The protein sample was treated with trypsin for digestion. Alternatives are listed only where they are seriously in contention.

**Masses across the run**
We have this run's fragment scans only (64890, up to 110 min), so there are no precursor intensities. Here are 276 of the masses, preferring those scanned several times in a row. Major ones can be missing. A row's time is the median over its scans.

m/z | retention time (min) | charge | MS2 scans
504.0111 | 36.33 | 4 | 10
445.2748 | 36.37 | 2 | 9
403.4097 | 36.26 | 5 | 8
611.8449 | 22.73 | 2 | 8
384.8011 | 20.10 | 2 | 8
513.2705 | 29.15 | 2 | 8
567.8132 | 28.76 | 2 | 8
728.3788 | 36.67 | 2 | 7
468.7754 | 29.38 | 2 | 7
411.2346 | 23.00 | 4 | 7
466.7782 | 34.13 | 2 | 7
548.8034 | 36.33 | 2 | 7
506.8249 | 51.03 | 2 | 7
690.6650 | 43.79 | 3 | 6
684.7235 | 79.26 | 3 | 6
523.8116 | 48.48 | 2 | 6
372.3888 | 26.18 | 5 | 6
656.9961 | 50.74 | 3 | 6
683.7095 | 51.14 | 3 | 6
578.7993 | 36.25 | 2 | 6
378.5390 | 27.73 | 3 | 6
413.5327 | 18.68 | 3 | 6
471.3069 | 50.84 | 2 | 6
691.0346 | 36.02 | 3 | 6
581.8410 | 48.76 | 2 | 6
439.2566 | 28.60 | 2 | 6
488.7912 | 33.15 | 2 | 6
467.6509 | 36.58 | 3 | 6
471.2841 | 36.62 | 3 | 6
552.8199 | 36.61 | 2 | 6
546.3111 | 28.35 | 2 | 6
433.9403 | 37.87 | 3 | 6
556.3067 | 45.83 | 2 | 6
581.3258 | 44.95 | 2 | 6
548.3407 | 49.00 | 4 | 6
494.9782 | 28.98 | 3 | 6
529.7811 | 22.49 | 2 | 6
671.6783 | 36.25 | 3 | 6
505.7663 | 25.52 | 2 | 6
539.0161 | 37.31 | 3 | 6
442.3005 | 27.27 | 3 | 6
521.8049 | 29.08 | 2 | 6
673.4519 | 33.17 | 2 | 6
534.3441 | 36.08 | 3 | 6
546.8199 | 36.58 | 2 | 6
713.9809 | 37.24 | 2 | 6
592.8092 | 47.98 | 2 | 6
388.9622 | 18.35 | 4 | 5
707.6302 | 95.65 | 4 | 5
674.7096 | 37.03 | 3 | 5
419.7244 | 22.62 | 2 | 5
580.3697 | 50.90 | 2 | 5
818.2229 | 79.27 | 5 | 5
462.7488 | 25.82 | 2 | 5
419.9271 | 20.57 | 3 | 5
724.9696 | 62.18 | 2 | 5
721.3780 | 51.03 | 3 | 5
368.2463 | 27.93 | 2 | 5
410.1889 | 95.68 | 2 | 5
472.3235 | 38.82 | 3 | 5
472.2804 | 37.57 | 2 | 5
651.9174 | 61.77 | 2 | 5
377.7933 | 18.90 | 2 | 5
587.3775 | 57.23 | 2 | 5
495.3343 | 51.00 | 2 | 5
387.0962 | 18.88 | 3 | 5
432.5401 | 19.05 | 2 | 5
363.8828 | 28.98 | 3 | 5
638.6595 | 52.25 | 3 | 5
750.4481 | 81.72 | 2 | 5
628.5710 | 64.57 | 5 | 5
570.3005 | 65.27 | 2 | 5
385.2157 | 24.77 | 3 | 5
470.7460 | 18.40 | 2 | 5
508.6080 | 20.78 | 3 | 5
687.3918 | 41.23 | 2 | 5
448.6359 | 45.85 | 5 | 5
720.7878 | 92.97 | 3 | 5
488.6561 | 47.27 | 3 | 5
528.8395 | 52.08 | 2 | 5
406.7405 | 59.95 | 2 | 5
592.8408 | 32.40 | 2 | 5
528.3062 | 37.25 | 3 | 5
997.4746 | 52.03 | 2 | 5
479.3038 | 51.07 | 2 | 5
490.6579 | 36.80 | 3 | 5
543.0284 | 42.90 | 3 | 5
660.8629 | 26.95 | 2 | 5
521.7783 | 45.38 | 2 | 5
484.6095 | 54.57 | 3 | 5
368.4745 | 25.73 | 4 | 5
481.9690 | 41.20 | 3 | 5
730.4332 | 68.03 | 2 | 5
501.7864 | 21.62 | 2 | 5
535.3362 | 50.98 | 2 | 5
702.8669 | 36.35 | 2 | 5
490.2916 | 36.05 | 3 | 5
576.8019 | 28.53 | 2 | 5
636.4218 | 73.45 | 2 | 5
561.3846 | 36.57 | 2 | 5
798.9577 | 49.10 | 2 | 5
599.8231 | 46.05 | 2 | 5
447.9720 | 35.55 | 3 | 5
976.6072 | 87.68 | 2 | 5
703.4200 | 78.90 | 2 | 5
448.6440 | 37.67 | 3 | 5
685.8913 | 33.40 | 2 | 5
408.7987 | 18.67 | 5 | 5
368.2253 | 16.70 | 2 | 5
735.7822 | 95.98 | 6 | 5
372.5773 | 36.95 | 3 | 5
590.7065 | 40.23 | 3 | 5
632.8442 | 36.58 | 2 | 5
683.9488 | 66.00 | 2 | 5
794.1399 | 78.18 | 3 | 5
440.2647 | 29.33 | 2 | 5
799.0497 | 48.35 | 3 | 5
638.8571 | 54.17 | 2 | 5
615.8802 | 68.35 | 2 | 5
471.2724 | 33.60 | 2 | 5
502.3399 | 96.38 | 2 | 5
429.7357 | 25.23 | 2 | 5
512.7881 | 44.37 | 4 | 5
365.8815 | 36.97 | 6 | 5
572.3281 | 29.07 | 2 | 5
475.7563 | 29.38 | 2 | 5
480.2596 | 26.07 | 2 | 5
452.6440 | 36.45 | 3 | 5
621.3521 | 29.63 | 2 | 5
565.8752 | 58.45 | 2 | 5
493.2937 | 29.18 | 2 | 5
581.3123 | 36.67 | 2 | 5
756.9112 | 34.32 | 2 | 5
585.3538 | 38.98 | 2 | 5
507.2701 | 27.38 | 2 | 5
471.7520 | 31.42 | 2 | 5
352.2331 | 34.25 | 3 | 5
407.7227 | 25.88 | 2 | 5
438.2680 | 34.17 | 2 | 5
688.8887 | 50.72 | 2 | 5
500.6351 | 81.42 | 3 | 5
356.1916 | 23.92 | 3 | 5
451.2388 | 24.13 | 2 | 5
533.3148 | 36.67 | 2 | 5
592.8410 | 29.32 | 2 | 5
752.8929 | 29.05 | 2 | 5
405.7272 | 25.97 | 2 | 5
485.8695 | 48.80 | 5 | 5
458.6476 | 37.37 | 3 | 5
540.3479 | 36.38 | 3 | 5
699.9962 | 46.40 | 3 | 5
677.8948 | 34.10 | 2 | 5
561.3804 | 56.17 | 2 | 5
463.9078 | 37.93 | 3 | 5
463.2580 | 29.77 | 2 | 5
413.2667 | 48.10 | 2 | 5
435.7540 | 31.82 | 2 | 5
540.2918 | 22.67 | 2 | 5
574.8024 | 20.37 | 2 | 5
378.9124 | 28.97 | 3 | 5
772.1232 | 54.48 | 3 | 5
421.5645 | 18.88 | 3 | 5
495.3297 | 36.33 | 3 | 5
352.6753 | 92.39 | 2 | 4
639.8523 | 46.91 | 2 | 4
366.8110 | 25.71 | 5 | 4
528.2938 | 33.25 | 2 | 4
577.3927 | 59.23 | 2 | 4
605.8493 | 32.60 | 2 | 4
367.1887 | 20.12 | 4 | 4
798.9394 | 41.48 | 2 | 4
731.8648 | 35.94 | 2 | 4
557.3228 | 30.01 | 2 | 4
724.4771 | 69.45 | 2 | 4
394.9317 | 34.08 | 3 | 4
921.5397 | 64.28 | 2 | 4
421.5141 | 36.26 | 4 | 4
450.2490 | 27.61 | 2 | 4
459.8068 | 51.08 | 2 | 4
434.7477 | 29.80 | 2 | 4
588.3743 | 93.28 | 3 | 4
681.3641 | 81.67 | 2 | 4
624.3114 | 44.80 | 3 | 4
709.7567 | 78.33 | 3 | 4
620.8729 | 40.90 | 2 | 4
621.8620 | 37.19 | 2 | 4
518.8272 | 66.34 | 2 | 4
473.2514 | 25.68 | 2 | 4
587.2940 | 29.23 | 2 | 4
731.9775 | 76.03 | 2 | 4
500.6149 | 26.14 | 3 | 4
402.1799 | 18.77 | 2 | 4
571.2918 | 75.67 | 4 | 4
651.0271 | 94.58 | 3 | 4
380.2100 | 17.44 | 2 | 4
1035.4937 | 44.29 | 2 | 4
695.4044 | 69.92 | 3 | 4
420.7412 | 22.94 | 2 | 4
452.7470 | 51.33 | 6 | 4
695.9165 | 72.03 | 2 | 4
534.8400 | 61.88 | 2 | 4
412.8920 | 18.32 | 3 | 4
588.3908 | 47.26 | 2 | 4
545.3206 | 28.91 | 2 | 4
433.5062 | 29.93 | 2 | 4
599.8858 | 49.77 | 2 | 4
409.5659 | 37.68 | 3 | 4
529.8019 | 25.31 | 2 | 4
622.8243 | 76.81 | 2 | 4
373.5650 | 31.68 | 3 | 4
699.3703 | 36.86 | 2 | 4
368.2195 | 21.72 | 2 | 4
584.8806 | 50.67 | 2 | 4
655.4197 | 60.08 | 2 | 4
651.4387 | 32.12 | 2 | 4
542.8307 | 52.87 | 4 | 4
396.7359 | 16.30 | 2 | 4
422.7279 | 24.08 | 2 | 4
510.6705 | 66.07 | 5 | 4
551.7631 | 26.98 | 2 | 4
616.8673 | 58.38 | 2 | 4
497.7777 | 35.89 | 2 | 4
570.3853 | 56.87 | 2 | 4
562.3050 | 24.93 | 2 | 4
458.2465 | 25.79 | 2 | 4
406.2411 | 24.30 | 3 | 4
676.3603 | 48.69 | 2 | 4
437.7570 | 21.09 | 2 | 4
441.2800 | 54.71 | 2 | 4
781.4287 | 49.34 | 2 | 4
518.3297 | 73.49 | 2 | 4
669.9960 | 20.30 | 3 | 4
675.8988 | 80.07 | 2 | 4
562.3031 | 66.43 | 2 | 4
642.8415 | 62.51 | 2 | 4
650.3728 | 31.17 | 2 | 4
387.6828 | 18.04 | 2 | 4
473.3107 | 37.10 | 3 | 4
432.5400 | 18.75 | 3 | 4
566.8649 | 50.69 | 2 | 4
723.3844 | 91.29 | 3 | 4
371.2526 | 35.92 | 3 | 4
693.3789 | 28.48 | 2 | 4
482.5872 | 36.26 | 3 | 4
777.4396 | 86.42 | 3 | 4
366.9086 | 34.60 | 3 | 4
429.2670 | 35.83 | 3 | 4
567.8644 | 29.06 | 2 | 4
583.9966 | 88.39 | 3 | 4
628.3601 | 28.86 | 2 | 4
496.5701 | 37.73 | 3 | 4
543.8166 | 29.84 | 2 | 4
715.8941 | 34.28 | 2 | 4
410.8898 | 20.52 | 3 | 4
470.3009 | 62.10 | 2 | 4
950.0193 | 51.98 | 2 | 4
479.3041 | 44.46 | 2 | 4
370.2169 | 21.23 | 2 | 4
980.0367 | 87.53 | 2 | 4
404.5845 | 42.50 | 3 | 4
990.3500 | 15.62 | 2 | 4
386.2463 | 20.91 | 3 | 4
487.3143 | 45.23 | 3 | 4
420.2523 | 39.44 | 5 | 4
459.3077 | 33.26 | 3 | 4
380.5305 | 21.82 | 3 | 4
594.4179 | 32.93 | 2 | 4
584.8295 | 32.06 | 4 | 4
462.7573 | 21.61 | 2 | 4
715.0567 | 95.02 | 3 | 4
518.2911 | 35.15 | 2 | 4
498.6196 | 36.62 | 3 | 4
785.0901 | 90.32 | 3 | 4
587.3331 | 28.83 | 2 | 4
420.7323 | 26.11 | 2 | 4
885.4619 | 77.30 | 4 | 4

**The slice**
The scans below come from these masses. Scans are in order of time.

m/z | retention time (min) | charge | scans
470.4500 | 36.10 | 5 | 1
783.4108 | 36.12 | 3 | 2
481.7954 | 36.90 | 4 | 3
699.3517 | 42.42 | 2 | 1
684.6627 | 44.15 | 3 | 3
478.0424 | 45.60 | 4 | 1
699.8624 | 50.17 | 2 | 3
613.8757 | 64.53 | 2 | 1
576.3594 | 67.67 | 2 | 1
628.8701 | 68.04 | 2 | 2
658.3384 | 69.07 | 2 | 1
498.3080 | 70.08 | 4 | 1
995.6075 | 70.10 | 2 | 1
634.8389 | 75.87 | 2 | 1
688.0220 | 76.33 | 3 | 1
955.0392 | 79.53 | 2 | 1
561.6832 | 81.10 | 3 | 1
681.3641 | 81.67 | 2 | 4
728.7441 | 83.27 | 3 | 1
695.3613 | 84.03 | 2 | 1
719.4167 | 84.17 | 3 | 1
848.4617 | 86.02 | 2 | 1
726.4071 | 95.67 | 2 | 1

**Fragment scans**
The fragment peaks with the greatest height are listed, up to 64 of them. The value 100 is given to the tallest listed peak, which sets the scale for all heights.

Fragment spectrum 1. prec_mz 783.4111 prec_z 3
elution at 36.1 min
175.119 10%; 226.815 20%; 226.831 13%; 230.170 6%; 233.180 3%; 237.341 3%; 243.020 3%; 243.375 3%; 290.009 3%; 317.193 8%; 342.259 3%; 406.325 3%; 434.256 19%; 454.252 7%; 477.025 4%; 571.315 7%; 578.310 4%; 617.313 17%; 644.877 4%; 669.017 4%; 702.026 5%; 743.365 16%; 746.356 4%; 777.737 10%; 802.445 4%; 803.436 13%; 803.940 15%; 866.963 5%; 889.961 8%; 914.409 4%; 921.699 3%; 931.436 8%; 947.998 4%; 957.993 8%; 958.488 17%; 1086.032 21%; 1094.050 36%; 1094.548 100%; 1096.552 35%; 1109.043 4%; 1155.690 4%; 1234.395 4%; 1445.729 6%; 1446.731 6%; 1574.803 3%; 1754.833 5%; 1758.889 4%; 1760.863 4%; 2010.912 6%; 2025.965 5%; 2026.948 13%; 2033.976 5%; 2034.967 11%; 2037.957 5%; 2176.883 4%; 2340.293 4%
Annotation: y1+ +R (175.12), y3+ +AA (317.19), y4+ +H (454.25), y5+ +Y (617.31), y6+ +E (746.36), y8+ +NA (931.44), y11++ +LK(tmtpro)E (803.44), y14++ +HGD (957.99), b1+ +(tmtpro)-E (434.26), b2+ +H (571.32), b4+ +GD (743.37), b6++ +LK(tmtpro) (644.88), b11++ (948.00), y8-NH3+ (914.41), prec-NH3+++ (777.74), y11++ isotope (803.94), y14++ isotope (958.49)
Peptide: (tmtpro)-EHGDLK(tmtpro)ENAEYHAAR, 99%

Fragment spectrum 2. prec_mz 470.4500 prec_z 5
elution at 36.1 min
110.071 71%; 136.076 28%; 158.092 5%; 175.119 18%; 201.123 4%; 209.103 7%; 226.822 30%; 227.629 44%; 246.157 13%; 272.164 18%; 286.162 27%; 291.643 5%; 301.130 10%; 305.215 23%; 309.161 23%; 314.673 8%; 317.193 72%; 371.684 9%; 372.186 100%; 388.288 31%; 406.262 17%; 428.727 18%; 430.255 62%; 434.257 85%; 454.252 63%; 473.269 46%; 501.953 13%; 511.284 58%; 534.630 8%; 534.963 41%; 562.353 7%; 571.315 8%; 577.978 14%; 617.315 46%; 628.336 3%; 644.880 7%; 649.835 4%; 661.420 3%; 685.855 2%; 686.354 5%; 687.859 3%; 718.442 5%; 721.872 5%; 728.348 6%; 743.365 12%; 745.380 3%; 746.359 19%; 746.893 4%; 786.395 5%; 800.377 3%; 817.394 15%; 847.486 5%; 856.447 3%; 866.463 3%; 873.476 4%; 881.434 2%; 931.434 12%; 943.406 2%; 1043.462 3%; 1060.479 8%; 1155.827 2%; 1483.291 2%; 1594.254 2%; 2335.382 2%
Same neutral mass as scan 1, at another charge and at about the same time. Shared peaks include scan 1's b4+, b6++, y1+, y3+, y4+, y5+, y6+ and y8+.
Annotation: y1+ +R (175.12), y2+ +A (246.16), y3+ +A (317.19), y4+ +H (454.25), y4++ (227.63), y5+ +Y (617.32), y5++ (309.16), y6+ +E (746.36), y7+ +A (817.39), y8+ +N (931.43), y9+ +E (1060.48), y10++ +K(tmtpro) (746.89), b1+ +(tmtpro)-E (434.26), b2+ +H (571.32), b2++ (286.16), b3+ +G (628.34), b3++ (314.67), b4+ +D (743.37), b4++ (372.19), b5+ +L (856.45), b5++ (428.73), b6++ +K(tmtpro) (644.88), b6+++ (430.26), b7+++ +E (473.27), b8+++ +N (511.28), b9+++ +A (534.96), b10++ +E (866.46), b10+++ (577.98), y1-NH3+ (158.09), y6-H2O+ (728.35), y9-NH3+ (1043.46), a1+ (406.26), int HA (209.10), int YH (301.13), int K(tmtpro)E (562.35), int DLK(tmtpro) (661.42), int GDLK(tmtpro) (718.44), immonium H (110.07), immonium Y (136.08), whole tag (305.22)
Peptide: (tmtpro)-EHGDLK(tmtpro)ENAEYHAAR, 99%

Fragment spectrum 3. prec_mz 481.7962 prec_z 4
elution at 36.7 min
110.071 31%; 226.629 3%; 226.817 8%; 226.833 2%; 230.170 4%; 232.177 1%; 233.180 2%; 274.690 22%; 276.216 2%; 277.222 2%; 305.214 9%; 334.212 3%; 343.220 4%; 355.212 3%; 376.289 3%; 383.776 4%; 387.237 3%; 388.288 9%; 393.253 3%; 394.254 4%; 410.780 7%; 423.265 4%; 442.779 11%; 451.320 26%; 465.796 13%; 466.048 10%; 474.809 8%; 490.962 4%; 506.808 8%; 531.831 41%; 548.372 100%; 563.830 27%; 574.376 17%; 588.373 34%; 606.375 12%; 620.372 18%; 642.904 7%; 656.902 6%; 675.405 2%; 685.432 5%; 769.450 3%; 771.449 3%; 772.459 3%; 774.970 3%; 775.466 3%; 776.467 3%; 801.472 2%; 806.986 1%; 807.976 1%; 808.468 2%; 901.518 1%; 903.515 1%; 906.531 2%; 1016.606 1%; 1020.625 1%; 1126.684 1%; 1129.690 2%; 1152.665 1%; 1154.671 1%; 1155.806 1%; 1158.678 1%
Annotation: y1+ +K(tmtpro) (451.32), y2+ +P (548.37), y2++ (274.69), y3+ +H (685.43), y3++ (343.22), b2++ +(tmtpro)-M(ox)K(tmtpro) (442.78), b3++ +Q (506.81), b4++ +N (563.83), b5++ +L (620.37), prec-CH4SO++++ (465.80), immonium H (110.07), whole tag (305.21), prec-CH4SO++++ isotope (466.05)
Peptide: (tmtpro)-M(ox)K(tmtpro)QNLHPK(tmtpro), 65% / (tmtpro)-M(ox)K(tmtpro)QNIHPK(tmtpro), 35%
Leucine and isoleucine cannot be told apart here.

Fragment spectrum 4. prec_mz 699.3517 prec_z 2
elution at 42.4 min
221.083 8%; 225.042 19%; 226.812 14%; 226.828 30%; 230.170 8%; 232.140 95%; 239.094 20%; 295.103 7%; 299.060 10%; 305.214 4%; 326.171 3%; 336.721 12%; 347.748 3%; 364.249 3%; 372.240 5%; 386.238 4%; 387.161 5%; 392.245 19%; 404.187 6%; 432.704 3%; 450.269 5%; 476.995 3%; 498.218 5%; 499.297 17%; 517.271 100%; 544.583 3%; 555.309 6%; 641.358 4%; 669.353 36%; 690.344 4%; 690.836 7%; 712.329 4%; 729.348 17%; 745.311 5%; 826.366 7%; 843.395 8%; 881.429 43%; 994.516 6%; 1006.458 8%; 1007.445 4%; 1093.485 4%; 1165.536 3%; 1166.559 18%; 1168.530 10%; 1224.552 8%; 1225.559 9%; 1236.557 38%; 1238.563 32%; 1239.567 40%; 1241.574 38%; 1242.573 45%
Annotation: y2+ +GR (232.14), y4+ +GD (404.19), y5+ +L (517.27), y7+ +PD (729.35), y8+ +N (843.40), y9+ +Y (1006.46), b1+ +(tmtpro)-S (392.25), b2+ +Y (555.31), b3+ +N (669.35), b5+ +PD (881.43), b6+ +L (994.52), b8+ +GD (1166.56), y4-NH3+ (387.16), y7-NH3+ (712.33), y8-NH3+ (826.37), a1+ (364.25), a3+ (641.36), prec-H2O++ (690.34), prec-NH3++ (690.84), int PDL (326.17), int PDLGD (498.22), whole tag (305.21)
Peptide: (tmtpro)-SYNPDLGDGR, 99%

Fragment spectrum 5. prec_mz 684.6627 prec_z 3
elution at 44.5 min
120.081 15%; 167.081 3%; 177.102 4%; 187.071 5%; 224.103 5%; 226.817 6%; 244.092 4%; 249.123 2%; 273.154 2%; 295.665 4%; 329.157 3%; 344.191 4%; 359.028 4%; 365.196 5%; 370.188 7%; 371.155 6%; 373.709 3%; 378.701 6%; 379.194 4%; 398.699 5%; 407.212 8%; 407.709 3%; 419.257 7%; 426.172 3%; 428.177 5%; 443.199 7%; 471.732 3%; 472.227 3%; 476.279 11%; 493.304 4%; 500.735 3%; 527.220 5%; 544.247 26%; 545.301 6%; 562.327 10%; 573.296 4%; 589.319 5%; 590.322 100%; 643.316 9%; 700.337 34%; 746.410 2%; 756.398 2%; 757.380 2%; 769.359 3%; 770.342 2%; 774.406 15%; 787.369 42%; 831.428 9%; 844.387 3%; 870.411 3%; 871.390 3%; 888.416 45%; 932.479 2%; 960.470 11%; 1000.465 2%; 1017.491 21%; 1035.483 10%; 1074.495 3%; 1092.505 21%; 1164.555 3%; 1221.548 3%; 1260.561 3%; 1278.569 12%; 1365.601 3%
Annotation: y4+ (443.20), y5+ +T (544.25), y6+ +V (643.32), y7+ +G (700.34), y8+ +S (787.37), y9+ +T (888.42), y10+ +F (1035.48), y11+ +G (1092.51), y12+ +E (1221.55), y13+ +G (1278.57), y14+ +S (1365.60), b1+ +(tmtpro)-N (419.26), b2+ +G (476.28), b3+ +N (590.32), b5+ +PS (774.41), b6+ +G (831.43), b7+ +E (960.47), b8+ +G (1017.49), b9+ +F (1164.56), y3-NH3+ (329.16), y4-NH3+ (426.17), y5-NH3+ (527.22), y8-H2O+ (769.36), y8-NH3+ (770.34), y9-H2O+ (870.41), y9-NH3+ (871.39), y11-H2O+ (1074.50), y13-H2O+ (1260.56), b3-NH3+ (573.30), b5-H2O+ (756.40), b5-NH3+ (757.38), b8-NH3+ (1000.47), a3+ (562.33), a5+ (746.41), a7+ (932.48), int GE (187.07), int GEG (244.09), int FT (249.12), int PSGE (371.16), int PSGEG (428.18), immonium F (120.08)
Peptide: (tmtpro)-NGNPSGEGFTSGVTN(-nh3)NGR, 35% / (tmtpro)-NGNPSGEGFTSGVTNN(-nh3)GR, 35%
Positional isomers that this scan does not fully resolve.

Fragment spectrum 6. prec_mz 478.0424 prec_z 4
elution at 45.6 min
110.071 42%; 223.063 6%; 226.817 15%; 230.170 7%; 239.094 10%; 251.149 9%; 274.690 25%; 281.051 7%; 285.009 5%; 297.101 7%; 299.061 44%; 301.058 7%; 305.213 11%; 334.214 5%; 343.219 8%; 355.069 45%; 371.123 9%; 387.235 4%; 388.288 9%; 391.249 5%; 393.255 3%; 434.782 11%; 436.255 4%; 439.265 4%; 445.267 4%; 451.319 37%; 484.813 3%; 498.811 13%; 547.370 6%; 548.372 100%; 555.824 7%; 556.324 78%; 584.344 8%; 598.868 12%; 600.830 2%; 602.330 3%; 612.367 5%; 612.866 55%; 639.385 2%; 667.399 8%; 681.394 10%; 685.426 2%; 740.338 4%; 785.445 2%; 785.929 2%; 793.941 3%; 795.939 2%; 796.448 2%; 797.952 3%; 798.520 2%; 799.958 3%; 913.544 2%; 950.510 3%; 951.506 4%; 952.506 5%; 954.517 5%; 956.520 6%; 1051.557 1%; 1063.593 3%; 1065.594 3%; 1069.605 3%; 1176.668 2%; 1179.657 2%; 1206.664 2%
Annotation: y1+ +K(tmtpro) (451.32), y2+ +P (548.37), y2++ (274.69), y3+ +H (685.43), y3++ (343.22), y4+ +L (798.52), y5+ +N(deam) (913.54), b1+ +(tmtpro)-M (436.26), b2++ +K(tmtpro) (434.78), b3++ +Q (498.81), b4++ +N(deam) (556.32), b5++ +L (612.87), b6++ +H (681.39), y4-NH3++ (391.25), int LH (251.15), immonium H (110.07), whole tag (305.21)
Peptide: (tmtpro)-MK(tmtpro)QN(deam)LHPK(tmtpro), 50% / (tmtpro)-MK(tmtpro)QN(deam)IHPK(tmtpro), 50%
Leucine and isoleucine cannot be told apart here.

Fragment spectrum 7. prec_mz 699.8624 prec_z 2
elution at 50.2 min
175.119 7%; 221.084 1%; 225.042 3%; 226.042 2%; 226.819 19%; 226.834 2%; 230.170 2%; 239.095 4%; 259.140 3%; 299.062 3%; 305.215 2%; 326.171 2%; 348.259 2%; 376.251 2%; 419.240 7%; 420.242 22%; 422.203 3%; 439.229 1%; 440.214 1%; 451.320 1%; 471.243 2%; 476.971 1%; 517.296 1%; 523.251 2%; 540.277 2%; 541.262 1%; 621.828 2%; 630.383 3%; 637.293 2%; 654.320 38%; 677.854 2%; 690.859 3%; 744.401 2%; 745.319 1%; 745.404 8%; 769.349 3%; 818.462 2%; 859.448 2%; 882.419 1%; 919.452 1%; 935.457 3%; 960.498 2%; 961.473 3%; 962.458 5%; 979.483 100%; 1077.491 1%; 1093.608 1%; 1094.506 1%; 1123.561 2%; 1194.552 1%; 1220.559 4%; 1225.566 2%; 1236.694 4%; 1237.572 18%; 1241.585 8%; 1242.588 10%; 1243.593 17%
Annotation: y1+ +R (175.12), y3+ +YT (439.23), y4+ +T (540.28), y5+ +N (654.32), y6+ +D (769.35), y8+ +PL (979.48), b1+ +(tmtpro)-D (420.24), b2+ +P (517.30), b3+ +L (630.38), b4+ +D (745.40), b5+ +N (859.45), b6+ +T (960.50), b7+ +Y (1123.56), y2-NH3+ (259.14), y3-NH3+ (422.20), y4-NH3+ (523.25), y5-NH3+ (637.29), y8-H2O+ (961.47), y8-NH3+ (962.46), prec-H2O++ (690.86), int PLD (326.17), int PLDN (440.21), int PLDNT (541.26), whole tag (305.22)
Peptide: (tmtpro)-DPLDNTYTR, 99%

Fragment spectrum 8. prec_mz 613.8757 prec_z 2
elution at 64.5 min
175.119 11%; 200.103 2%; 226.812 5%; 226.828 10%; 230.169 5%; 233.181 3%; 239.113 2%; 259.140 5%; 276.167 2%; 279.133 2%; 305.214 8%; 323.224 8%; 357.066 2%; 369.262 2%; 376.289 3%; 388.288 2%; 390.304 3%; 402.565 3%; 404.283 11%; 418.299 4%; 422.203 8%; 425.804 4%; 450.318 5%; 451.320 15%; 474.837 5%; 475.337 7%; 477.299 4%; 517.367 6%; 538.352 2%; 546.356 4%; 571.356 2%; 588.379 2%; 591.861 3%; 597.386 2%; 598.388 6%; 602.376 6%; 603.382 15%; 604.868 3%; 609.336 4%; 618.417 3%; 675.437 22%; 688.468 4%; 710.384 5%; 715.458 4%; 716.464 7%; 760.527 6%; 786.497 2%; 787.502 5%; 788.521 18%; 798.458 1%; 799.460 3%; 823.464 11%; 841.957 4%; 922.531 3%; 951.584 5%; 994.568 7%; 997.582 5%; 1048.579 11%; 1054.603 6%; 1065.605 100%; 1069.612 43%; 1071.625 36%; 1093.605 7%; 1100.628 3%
Annotation: y1+ +R (175.12), y2+ +T (276.17), y5+ +GIY (609.34), y6+ +T (710.38), y7+ +L (823.46), b1+ +(tmtpro)-V (404.28), b2+ +L (517.37), b3+ +T (618.42), b4+ +G (675.44), b5+ +I (788.52), b6+ +Y (951.58), y2-NH3+ (259.14), y3-NH3+ (422.20), a1+ (376.29), a5+ (760.53), prec-H2O++ (604.87), whole tag (305.21)
Peptide: (tmtpro)-VLTGIYTR, 99%
Probable second peptide in the scan: (tmtpro)-LQGIAQQNSFK(tmtpro), 3+, precursor 614.70. Ions: y1+ (451.32), b2+ (546.36), y2+ (598.39), b3+ (603.38), b4+ (716.46), b5+ (787.50), y4+ (799.46)

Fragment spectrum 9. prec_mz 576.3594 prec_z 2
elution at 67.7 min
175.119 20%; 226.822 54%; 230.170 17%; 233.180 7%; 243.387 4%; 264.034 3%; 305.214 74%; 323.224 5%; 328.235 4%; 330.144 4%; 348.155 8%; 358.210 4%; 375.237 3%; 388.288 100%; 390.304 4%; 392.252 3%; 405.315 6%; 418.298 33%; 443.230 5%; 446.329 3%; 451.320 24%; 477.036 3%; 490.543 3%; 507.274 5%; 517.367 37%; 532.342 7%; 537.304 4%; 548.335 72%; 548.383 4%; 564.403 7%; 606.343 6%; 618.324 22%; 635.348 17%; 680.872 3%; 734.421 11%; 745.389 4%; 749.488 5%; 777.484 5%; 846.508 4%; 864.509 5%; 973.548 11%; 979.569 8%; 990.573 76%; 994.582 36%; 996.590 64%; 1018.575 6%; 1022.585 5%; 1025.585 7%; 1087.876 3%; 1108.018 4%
Annotation: y1+ +R (175.12), y3+ +SL (375.24), y5+ +PY (635.35), y6+ +V (734.42), b1+ +(tmtpro)-L (418.30), b2+ +V (517.37), b4+ +PY (777.48), b5+ +S (864.51), y3-NH3+ (358.21), y5-NH3+ (618.32), b5-H2O+ (846.51), a1+ (390.30), a4+ (749.49), whole tag (305.21)
Peptide: (tmtpro)-LVPYSLR, 75%

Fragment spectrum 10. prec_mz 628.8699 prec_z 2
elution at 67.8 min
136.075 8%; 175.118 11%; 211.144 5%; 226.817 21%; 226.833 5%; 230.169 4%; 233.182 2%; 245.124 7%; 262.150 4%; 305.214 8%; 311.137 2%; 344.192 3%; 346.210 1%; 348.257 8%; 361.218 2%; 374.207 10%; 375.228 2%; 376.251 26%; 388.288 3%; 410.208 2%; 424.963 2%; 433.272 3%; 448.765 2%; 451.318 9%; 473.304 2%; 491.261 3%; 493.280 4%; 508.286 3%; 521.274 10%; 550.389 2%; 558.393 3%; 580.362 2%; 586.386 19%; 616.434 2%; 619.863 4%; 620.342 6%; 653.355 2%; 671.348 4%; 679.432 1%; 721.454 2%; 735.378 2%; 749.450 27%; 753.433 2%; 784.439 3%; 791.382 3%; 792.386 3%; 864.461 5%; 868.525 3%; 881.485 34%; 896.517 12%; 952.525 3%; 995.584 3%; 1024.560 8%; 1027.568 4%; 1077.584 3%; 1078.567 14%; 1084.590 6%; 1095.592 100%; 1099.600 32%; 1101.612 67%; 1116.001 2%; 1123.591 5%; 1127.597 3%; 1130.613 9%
Annotation: y1+ +R (175.12), y2+ +S (262.15), y3+ +V (361.22), y4+ +F (508.29), y5+ +Y (671.35), y6+ +I (784.44), y7+ +P (881.49), b1+ +(tmtpro)-A (376.25), b2+ +P (473.30), b3+ +I (586.39), b4+ +Y (749.45), b5+ +F (896.52), b6+ +V (995.58), y2-NH3+ (245.12), y3-NH3+ (344.19), y4-NH3+ (491.26), y7-NH3+ (864.46), a1+ (348.26), a3+ (558.39), a4+ (721.45), a5+ (868.53), prec-H2O++ (619.86), int PIY (374.21), int YFV (410.21), int PIYF (521.27), int PIYFV (620.34), immonium Y (136.08), whole tag (305.21)
Peptide: (tmtpro)-APIYFVSR, 99%

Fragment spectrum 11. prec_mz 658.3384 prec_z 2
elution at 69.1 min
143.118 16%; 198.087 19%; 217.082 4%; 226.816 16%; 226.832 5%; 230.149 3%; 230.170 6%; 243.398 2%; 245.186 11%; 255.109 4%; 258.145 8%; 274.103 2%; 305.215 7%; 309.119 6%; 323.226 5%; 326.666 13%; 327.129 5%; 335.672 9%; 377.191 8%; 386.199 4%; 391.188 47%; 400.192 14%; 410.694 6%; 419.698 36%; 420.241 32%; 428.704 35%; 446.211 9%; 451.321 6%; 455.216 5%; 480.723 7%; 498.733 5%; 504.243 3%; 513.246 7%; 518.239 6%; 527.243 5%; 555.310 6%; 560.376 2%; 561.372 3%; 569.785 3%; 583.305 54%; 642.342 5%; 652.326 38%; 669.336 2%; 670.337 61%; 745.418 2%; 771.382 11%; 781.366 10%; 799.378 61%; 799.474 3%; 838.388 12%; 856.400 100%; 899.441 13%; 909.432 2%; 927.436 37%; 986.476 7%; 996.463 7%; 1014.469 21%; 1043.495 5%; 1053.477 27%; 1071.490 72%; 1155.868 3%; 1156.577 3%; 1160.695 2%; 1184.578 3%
Annotation: y2+ +LL (245.19), b1+ +(tmtpro)-D (420.24), b2+ +Y (583.31), b3+ +S (670.34), b4+ +E (799.38), b5+ +G (856.40), b6+ +A (927.44), b7+ +S (1014.47), b8+ +G (1071.49), b9+ +L (1184.58), b3-H2O+ (652.33), b4-H2O+ (781.37), b5-H2O+ (838.39), b6-H2O+ (909.43), b7-H2O+ (996.46), b8-H2O+ (1053.48), a2+ (555.31), a3+ (642.34), a4+ (771.38), a6+ (899.44), a7+ (986.48), a8+ (1043.50), a9+ (1156.58), int SE (217.08), int SGL (258.15), int SEG (274.10), whole tag (305.22)
Peptide: (tmtpro)-DYSEGASGLL, 99%

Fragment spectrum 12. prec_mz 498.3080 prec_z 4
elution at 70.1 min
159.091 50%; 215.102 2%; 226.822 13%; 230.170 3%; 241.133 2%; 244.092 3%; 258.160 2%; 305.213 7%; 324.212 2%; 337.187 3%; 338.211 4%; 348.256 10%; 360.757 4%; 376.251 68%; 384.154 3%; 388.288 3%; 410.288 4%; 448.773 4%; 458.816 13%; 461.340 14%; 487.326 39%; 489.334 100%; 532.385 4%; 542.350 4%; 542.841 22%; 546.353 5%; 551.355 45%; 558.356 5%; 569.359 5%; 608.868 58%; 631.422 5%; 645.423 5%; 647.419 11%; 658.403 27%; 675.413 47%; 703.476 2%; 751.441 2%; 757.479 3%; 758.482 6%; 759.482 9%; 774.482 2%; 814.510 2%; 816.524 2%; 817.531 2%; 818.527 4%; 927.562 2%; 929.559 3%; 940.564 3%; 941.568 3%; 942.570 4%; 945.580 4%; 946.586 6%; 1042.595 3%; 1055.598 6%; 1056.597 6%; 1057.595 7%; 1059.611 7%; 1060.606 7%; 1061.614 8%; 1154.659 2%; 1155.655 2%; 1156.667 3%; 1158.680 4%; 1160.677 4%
Annotation: y3++ +LK(tmtpro)R (360.76), y4++ +V (410.29), y5++ +P (458.82), y6++ +G (487.33), y7++ +Q (551.36), y8++ +D (608.87), y9++ +V (658.40), y10++ +W (751.44), b1+ +(tmtpro)-A (376.25), b2+ +I (489.33), b3+ +W (675.41), b4+ +V (774.48), y3-NH3+ (703.48), y7-NH3++ (542.84), a1+ (348.26), a2+ (461.34), a3+ (647.42), int VD (215.10), int DQ (244.09), immonium W (159.09), whole tag (305.21)
Peptide: (tmtpro)-AIWVDQGPVLK(tmtpro)R, 99%

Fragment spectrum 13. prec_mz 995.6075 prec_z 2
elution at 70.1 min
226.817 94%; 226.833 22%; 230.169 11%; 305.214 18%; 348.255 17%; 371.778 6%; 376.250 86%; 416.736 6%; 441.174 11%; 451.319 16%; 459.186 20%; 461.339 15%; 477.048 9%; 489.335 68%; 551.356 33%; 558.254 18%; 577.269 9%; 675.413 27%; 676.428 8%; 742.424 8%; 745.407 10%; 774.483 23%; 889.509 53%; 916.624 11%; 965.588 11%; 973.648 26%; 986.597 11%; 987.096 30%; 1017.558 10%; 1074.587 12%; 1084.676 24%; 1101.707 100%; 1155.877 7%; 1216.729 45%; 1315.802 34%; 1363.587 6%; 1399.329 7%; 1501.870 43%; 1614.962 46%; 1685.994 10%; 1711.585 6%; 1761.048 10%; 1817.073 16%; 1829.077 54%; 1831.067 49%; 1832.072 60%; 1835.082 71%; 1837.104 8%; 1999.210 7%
The same neutral mass as scan 12, at another charge and at about the same time. Shared peaks include scan 12's b1+, b2+, b3+, b4+ and y7++.
Annotation: y5+ (916.62), y6+ +G (973.65), y7+ +Q (1101.71), y7++ (551.36), y8+ +D (1216.73), y9+ +V (1315.80), y10+ +W (1501.87), y11+ +I (1614.96), b1+ +(tmtpro)-A (376.25), b2+ +I (489.34), b3+ +W (675.41), b4+ +V (774.48), b5+ +D (889.51), b6+ +Q (1017.56), b7+ +G (1074.59), y7-NH3+ (1084.68), a1+ (348.26), a2+ (461.34), prec-H2O++ (986.60), prec-NH3++ (987.10), whole tag (305.21)
Peptide: (tmtpro)-AIWVDQGPVLK(tmtpro)R, 99%

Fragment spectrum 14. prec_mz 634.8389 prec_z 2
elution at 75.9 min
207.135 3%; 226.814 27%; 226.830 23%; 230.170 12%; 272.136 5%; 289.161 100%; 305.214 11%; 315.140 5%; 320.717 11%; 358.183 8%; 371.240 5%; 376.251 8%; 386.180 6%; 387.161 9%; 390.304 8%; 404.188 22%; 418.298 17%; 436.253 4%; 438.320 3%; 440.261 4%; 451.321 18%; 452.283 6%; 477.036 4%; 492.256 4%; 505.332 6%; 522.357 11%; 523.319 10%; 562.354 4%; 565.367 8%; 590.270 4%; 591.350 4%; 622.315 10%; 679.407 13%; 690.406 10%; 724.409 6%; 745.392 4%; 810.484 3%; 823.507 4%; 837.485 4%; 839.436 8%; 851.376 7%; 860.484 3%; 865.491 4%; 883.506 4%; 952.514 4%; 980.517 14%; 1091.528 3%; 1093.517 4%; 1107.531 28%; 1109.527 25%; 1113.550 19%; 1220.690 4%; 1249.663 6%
Annotation: y3+ +GGR (289.16), y4+ +N(deam) (404.19), y5+ +W (590.27), y7+ +FN (851.38), b1+ +(tmtpro)-L (418.30), b2+ +F (565.37), b3+ +N (679.41), b4+ +W (865.49), b5+ +N(deam) (980.52), y3-NH3+ (272.14), y4-H2O+ (386.18), y4-NH3+ (387.16), a1+ (390.30), a5+ (952.51), whole tag (305.21)
Peptide: (tmtpro)-LFNWN(deam)GGR, 99%

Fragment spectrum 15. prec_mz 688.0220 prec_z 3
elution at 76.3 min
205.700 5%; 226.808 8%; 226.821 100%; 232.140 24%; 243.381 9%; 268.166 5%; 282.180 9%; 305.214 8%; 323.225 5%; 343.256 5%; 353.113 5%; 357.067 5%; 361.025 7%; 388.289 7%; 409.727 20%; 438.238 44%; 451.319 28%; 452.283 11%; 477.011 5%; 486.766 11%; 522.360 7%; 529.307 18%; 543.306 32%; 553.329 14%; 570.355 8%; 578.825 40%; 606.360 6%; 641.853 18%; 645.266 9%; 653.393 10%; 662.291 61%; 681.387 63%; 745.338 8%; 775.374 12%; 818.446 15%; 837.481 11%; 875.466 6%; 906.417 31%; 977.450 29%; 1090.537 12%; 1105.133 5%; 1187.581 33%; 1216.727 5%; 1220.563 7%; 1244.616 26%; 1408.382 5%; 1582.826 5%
Annotation: y2+ +GR (232.14), y6+ (662.29), y7+ +L (775.37), y8+ +M (906.42), y9+ +A (977.45), y10+ +L (1090.54), y11+ +P (1187.58), y12+ +G (1244.62), b1+ +(tmtpro)-F (452.28), b2+ +T (553.33), b3+ +Q (681.39), b4+ +H (818.45), b4++ (409.73), b5+ +G (875.47), b5++ (438.24), b6++ +P (486.77), b7++ +L (543.31), b8++ +A (578.83), y6-NH3+ (645.27), a3+ (653.39), int GPL (268.17), int PLA (282.18), whole tag (305.21)
Peptide: (tmtpro)-FTQHGPLAMLPMSDGR, 99%

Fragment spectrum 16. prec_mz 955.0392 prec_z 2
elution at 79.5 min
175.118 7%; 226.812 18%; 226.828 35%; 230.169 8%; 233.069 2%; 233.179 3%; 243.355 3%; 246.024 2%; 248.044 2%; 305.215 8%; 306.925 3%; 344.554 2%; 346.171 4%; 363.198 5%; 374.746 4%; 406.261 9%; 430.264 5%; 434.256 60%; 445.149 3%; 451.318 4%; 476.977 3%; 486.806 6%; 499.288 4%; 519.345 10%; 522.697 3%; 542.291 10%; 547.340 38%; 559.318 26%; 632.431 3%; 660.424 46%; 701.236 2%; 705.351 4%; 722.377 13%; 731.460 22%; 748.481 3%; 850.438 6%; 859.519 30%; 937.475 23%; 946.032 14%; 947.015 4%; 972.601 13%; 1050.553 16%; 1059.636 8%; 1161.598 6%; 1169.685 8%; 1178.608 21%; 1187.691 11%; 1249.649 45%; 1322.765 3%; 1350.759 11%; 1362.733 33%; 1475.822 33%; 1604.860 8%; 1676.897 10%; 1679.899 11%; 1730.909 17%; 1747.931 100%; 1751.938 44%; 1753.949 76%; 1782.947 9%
Annotation: y1+ +R (175.12), y3+ +ST (363.20), y5+ +PV (559.32), y6+ +Y (722.38), y7+ +Q (850.44), y8+ +S (937.48), y9+ +L (1050.55), y10+ +Q (1178.61), y11+ +A (1249.65), y12+ +L (1362.73), y13+ +I (1475.82), b1+ +(tmtpro)-E (434.26), b2+ +I (547.34), b3+ +L (660.42), b4+ +A (731.46), b5+ +Q (859.52), b6+ +L (972.60), b7+ +S (1059.64), b8+ +Q (1187.69), b9+ +Y (1350.76), y3-NH3+ (346.17), y5-NH3+ (542.29), y6-NH3+ (705.35), b8-H2O+ (1169.69), a1+ (406.26), a2+ (519.35), a3+ (632.43), a9+ (1322.77), prec-H2O++ (946.03), whole tag (305.22)
Peptide: (tmtpro)-EILAQLSQYPVSTR, 99%

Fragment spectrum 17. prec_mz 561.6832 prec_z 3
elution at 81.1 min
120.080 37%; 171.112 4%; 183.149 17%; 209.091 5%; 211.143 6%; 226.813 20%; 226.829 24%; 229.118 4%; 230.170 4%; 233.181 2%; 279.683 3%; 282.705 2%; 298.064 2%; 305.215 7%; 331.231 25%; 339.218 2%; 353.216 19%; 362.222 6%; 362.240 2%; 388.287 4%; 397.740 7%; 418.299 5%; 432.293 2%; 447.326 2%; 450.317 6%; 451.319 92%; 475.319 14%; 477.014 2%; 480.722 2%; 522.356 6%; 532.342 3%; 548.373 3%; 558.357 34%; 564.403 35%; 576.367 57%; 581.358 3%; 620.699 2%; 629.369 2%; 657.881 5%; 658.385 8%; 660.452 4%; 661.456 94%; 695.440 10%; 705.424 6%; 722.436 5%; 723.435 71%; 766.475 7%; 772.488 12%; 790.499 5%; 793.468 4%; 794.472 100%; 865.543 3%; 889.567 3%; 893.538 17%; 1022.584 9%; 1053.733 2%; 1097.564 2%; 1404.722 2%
Annotation: y1+ +K(tmtpro) (451.32), y2+ +I (564.40), y2++ (282.71), y3+ +P (661.46), y3++ (331.23), y4+ +E (790.50), y5+ +V (889.57), b2+ +(tmtpro)-GL (475.32), b3+ +T (576.37), b4+ +F (723.44), b5+ +A (794.47), b6+ +V (893.54), b7+ +E (1022.58), y4-H2O+ (772.49), b3-H2O+ (558.36), b4-H2O+ (705.42), a2+ (447.33), a3+ (548.37), a4+ (695.44), a5+ (766.48), a6+ (865.54), int AV (171.11), int PI-CO (183.15), int PI (211.14), int VE (229.12), immonium F (120.08), whole tag (305.22)
Peptide: (tmtpro)-GLTFAVEPIK(tmtpro), 99%

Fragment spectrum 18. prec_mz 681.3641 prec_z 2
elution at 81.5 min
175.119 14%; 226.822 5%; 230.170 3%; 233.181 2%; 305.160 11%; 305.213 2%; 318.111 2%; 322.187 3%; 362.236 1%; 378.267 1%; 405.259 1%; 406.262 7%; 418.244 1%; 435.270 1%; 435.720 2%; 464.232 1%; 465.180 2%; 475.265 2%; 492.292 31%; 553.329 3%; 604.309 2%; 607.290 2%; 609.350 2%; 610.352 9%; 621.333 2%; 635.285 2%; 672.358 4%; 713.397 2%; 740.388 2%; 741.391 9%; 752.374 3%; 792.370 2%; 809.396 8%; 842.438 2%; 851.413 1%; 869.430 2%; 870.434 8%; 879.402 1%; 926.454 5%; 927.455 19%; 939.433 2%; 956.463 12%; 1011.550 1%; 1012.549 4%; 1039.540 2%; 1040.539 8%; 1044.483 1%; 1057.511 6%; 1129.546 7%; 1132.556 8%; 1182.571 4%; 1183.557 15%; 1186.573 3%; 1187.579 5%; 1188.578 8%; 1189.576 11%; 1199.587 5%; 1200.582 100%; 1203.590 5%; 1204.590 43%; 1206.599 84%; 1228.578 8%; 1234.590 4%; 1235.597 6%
Annotation: y1+ +R (175.12), y2+ +F (322.19), y3+ +L (435.27), y4+ +G (492.29), y5+ +E (621.33), y6+ +M (752.37), y7+ +G (809.40), y8+ +F (956.46), b1+ +(tmtpro)-T (406.26), b2+ +F (553.33), b3+ +G (610.35), b4+ +M (741.39), b5+ +E (870.43), b6+ +G (927.46), b7+ +L (1040.54), y2-NH3+ (305.16), y3-NH3+ (418.24), y4-NH3+ (475.27), y5-NH3+ (604.31), y7-NH3+ (792.37), y8-NH3+ (939.43), a1+ (378.27), a4+ (713.40), a5+ (842.44), a7+ (1012.55), prec-H2O++ (672.36), int GME (318.11), int FGME (465.18), whole tag (305.21)
Peptide: (tmtpro)-TFGMEGLFR, 99%

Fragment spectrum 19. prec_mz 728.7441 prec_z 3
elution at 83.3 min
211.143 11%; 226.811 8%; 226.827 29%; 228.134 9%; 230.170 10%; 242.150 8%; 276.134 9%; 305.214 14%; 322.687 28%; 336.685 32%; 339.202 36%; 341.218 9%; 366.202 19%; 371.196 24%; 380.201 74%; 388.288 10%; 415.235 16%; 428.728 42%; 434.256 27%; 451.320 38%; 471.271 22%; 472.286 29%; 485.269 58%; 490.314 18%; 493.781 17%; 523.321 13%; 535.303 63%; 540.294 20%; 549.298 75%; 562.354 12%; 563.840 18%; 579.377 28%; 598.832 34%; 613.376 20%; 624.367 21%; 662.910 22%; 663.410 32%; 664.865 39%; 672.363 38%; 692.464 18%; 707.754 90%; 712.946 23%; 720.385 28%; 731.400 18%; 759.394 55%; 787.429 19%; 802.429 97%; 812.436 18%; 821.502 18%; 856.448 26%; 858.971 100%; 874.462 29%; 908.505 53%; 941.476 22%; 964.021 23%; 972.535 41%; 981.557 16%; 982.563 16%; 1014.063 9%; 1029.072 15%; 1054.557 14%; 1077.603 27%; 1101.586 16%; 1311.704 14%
Annotation: y1+ +K(tmtpro) (451.32), y2+ +Q (579.38), y3+ +L (692.46), y4+ +E (821.50), b2+ +(tmtpro)-AF (523.32), b3+ +T (624.37), b4+ +Y (787.43), b5+ +S (874.46), b7+ +LN (1101.59), y2-NH3+ (562.35), b5-H2O+ (856.45), whole tag (305.21)
Peptide: (tmtpro)-AFTYSLNYVELQK(tmtpro), 90%

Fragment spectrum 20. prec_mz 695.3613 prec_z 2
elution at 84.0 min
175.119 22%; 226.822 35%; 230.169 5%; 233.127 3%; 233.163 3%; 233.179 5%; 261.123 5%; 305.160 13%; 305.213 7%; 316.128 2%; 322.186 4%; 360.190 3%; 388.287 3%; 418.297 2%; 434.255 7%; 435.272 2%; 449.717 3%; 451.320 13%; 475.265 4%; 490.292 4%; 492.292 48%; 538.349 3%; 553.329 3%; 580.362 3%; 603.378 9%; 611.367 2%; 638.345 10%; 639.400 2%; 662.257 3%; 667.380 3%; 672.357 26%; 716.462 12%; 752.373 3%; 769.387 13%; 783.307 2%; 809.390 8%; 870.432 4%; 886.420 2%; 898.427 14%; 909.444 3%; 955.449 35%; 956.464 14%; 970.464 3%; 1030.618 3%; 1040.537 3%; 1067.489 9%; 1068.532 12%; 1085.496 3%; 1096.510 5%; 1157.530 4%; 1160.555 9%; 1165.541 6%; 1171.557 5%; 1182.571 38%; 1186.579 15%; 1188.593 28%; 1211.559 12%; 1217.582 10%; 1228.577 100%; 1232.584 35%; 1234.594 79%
Compared with scan 18, the neutral mass is about 27.99 Da heavier. The peaks in common include scan 18's y1+, y2+, y3+, y4+, y6+, y7+ and y8+. Moved by the same mass: scan 18's b1+ to 434.26, b3+ to 638.35, b4+ to 769.39, b5+ to 898.43, b6+ to 955.45.
Annotation: y1+ +R (175.12), y2+ +F (322.19), y3+ +L (435.27), y4+ +G (492.29), y6+ +ME (752.37), y7+ +G (809.39), y8+ +F (956.46), b1+ +(tmtpro)-T(fo) (434.26), b3+ +FG (638.35), b4+ +M (769.39), b5+ +E (898.43), b6+ +G (955.45), b7+ +L (1068.53), y2-NH3+ (305.16), y4-NH3+ (475.27), a2+ (553.33), a5+ (870.43), a7+ (1040.54), whole tag (305.21)
Peptide: (tmtpro)-T(fo)FGMEGLFR, 90%

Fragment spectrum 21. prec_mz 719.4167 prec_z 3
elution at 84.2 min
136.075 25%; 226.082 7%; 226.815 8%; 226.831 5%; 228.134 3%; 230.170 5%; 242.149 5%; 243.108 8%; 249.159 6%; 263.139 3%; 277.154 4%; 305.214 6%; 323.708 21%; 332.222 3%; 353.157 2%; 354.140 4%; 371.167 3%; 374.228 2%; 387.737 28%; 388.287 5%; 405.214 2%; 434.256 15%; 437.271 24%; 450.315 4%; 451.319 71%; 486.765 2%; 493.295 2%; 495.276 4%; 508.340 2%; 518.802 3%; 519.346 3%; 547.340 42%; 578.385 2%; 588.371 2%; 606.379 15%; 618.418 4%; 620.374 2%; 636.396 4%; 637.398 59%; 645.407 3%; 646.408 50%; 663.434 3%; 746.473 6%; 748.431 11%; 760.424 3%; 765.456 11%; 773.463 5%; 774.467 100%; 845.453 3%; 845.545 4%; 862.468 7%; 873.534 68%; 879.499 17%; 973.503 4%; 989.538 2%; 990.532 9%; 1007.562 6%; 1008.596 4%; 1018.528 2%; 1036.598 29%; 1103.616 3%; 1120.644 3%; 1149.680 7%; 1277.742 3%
Annotation: y1+ +K(tmtpro) (451.32), y2+ +W (637.40), y3+ +Q (765.46), y4+ +N (879.50), y5+ +Q (1007.56), y6+ +L (1120.64), b1+ +(tmtpro)-E (434.26), b2+ +L (547.34), b3+ +V (646.41), b4+ +Q (774.47), b5+ +V (873.53), b6+ +Y (1036.60), b7+ +L (1149.68), b8+ +Q (1277.74), y2-NH3+ (620.37), y3-NH3+ (748.43), y4-NH3+ (862.47), y5-NH3+ (990.53), y6-NH3+ (1103.62), a2+ (519.35), a3+ (618.42), a4+ (746.47), a5+ (845.55), a6+ (1008.60), int VQ (228.13), int LQ (242.15), int QN (243.11), int YL-CO (249.16), int VY (263.14), int YL (277.15), int QNQ (371.17), int YLQ (405.21), immonium Y (136.08), whole tag (305.21)
Peptide: (tmtpro)-ELVQVYLQNQWK(tmtpro), 99%

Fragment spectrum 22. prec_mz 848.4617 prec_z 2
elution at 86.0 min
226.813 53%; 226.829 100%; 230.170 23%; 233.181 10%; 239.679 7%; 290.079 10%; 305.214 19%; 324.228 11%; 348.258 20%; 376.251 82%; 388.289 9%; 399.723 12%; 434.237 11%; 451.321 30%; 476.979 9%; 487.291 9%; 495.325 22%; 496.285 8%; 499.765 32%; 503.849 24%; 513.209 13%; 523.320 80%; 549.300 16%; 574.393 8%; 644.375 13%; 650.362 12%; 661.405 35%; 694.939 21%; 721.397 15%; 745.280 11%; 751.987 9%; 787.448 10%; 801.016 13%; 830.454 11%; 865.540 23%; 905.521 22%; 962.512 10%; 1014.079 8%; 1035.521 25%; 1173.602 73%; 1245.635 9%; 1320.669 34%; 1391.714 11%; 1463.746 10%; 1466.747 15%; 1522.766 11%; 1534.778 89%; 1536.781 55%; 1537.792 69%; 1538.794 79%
Annotation: y5+ (661.41), y7+ +DW (962.51), y9+ +PN (1173.60), y10+ +F (1320.67), b1+ +(tmtpro)-A (376.25), b2+ +F (523.32), b6+ (1035.52), y3-NH3+ (434.24), y5-NH3+ (644.38), y6-NH3+ (830.45), a1+ (348.26), a2+ (495.33), int PIL (324.23), int PILY (487.29), int PNDW (513.21), whole tag (305.21)
Peptide: (tmtpro)-AFPNDWPILYR, 99%

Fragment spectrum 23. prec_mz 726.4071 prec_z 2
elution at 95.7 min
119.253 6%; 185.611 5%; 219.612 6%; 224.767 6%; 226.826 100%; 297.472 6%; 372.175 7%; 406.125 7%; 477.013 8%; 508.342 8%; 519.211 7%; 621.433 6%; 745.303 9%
Annotation: y2+ +GK(tmtpro) (508.34), y3+ +L (621.43), b3+ +(ac)-M(ox)TD (406.13), b4+ +I (519.21)
Peptide: (ac)-M(ox)TDIAQLLGK(tmtpro), 90%

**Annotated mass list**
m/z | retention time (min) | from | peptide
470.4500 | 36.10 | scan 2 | (tmtpro)-EHGDLK(tmtpro)ENAEYHAAR
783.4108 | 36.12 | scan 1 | (tmtpro)-EHGDLK(tmtpro)ENAEYHAAR
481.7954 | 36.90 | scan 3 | (tmtpro)-M(ox)K(tmtpro)QNLHPK(tmtpro) (I or L uncertain)
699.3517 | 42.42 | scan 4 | (tmtpro)-SYNPDLGDGR
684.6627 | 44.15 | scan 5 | (tmtpro)-NGNPSGEGFTSGVTN(-nh3)NGR (only a guess)
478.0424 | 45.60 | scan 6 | (tmtpro)-MK(tmtpro)QN(deam)LHPK(tmtpro) (I or L uncertain)
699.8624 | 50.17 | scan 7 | (tmtpro)-DPLDNTYTR
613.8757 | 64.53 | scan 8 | (tmtpro)-VLTGIYTR
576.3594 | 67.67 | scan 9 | (tmtpro)-LVPYSLR (uncertain)
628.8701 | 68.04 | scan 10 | (tmtpro)-APIYFVSR
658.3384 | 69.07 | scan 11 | (tmtpro)-DYSEGASGLL
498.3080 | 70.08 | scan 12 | (tmtpro)-AIWVDQGPVLK(tmtpro)R
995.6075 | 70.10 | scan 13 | (tmtpro)-AIWVDQGPVLK(tmtpro)R
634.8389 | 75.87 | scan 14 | (tmtpro)-LFNWN(deam)GGR
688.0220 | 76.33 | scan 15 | (tmtpro)-FTQHGPLAMLPMSDGR
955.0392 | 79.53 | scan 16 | (tmtpro)-EILAQLSQYPVSTR
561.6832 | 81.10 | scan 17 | (tmtpro)-GLTFAVEPIK(tmtpro)
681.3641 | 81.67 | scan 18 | (tmtpro)-TFGMEGLFR
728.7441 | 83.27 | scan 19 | (tmtpro)-AFTYSLNYVELQK(tmtpro)
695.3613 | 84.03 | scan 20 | (tmtpro)-T(fo)FGMEGLFR
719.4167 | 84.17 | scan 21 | (tmtpro)-ELVQVYLQNQWK(tmtpro)
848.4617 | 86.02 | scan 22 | (tmtpro)-AFPNDWPILYR
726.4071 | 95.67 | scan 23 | (ac)-M(ox)TDIAQLLGK(tmtpro)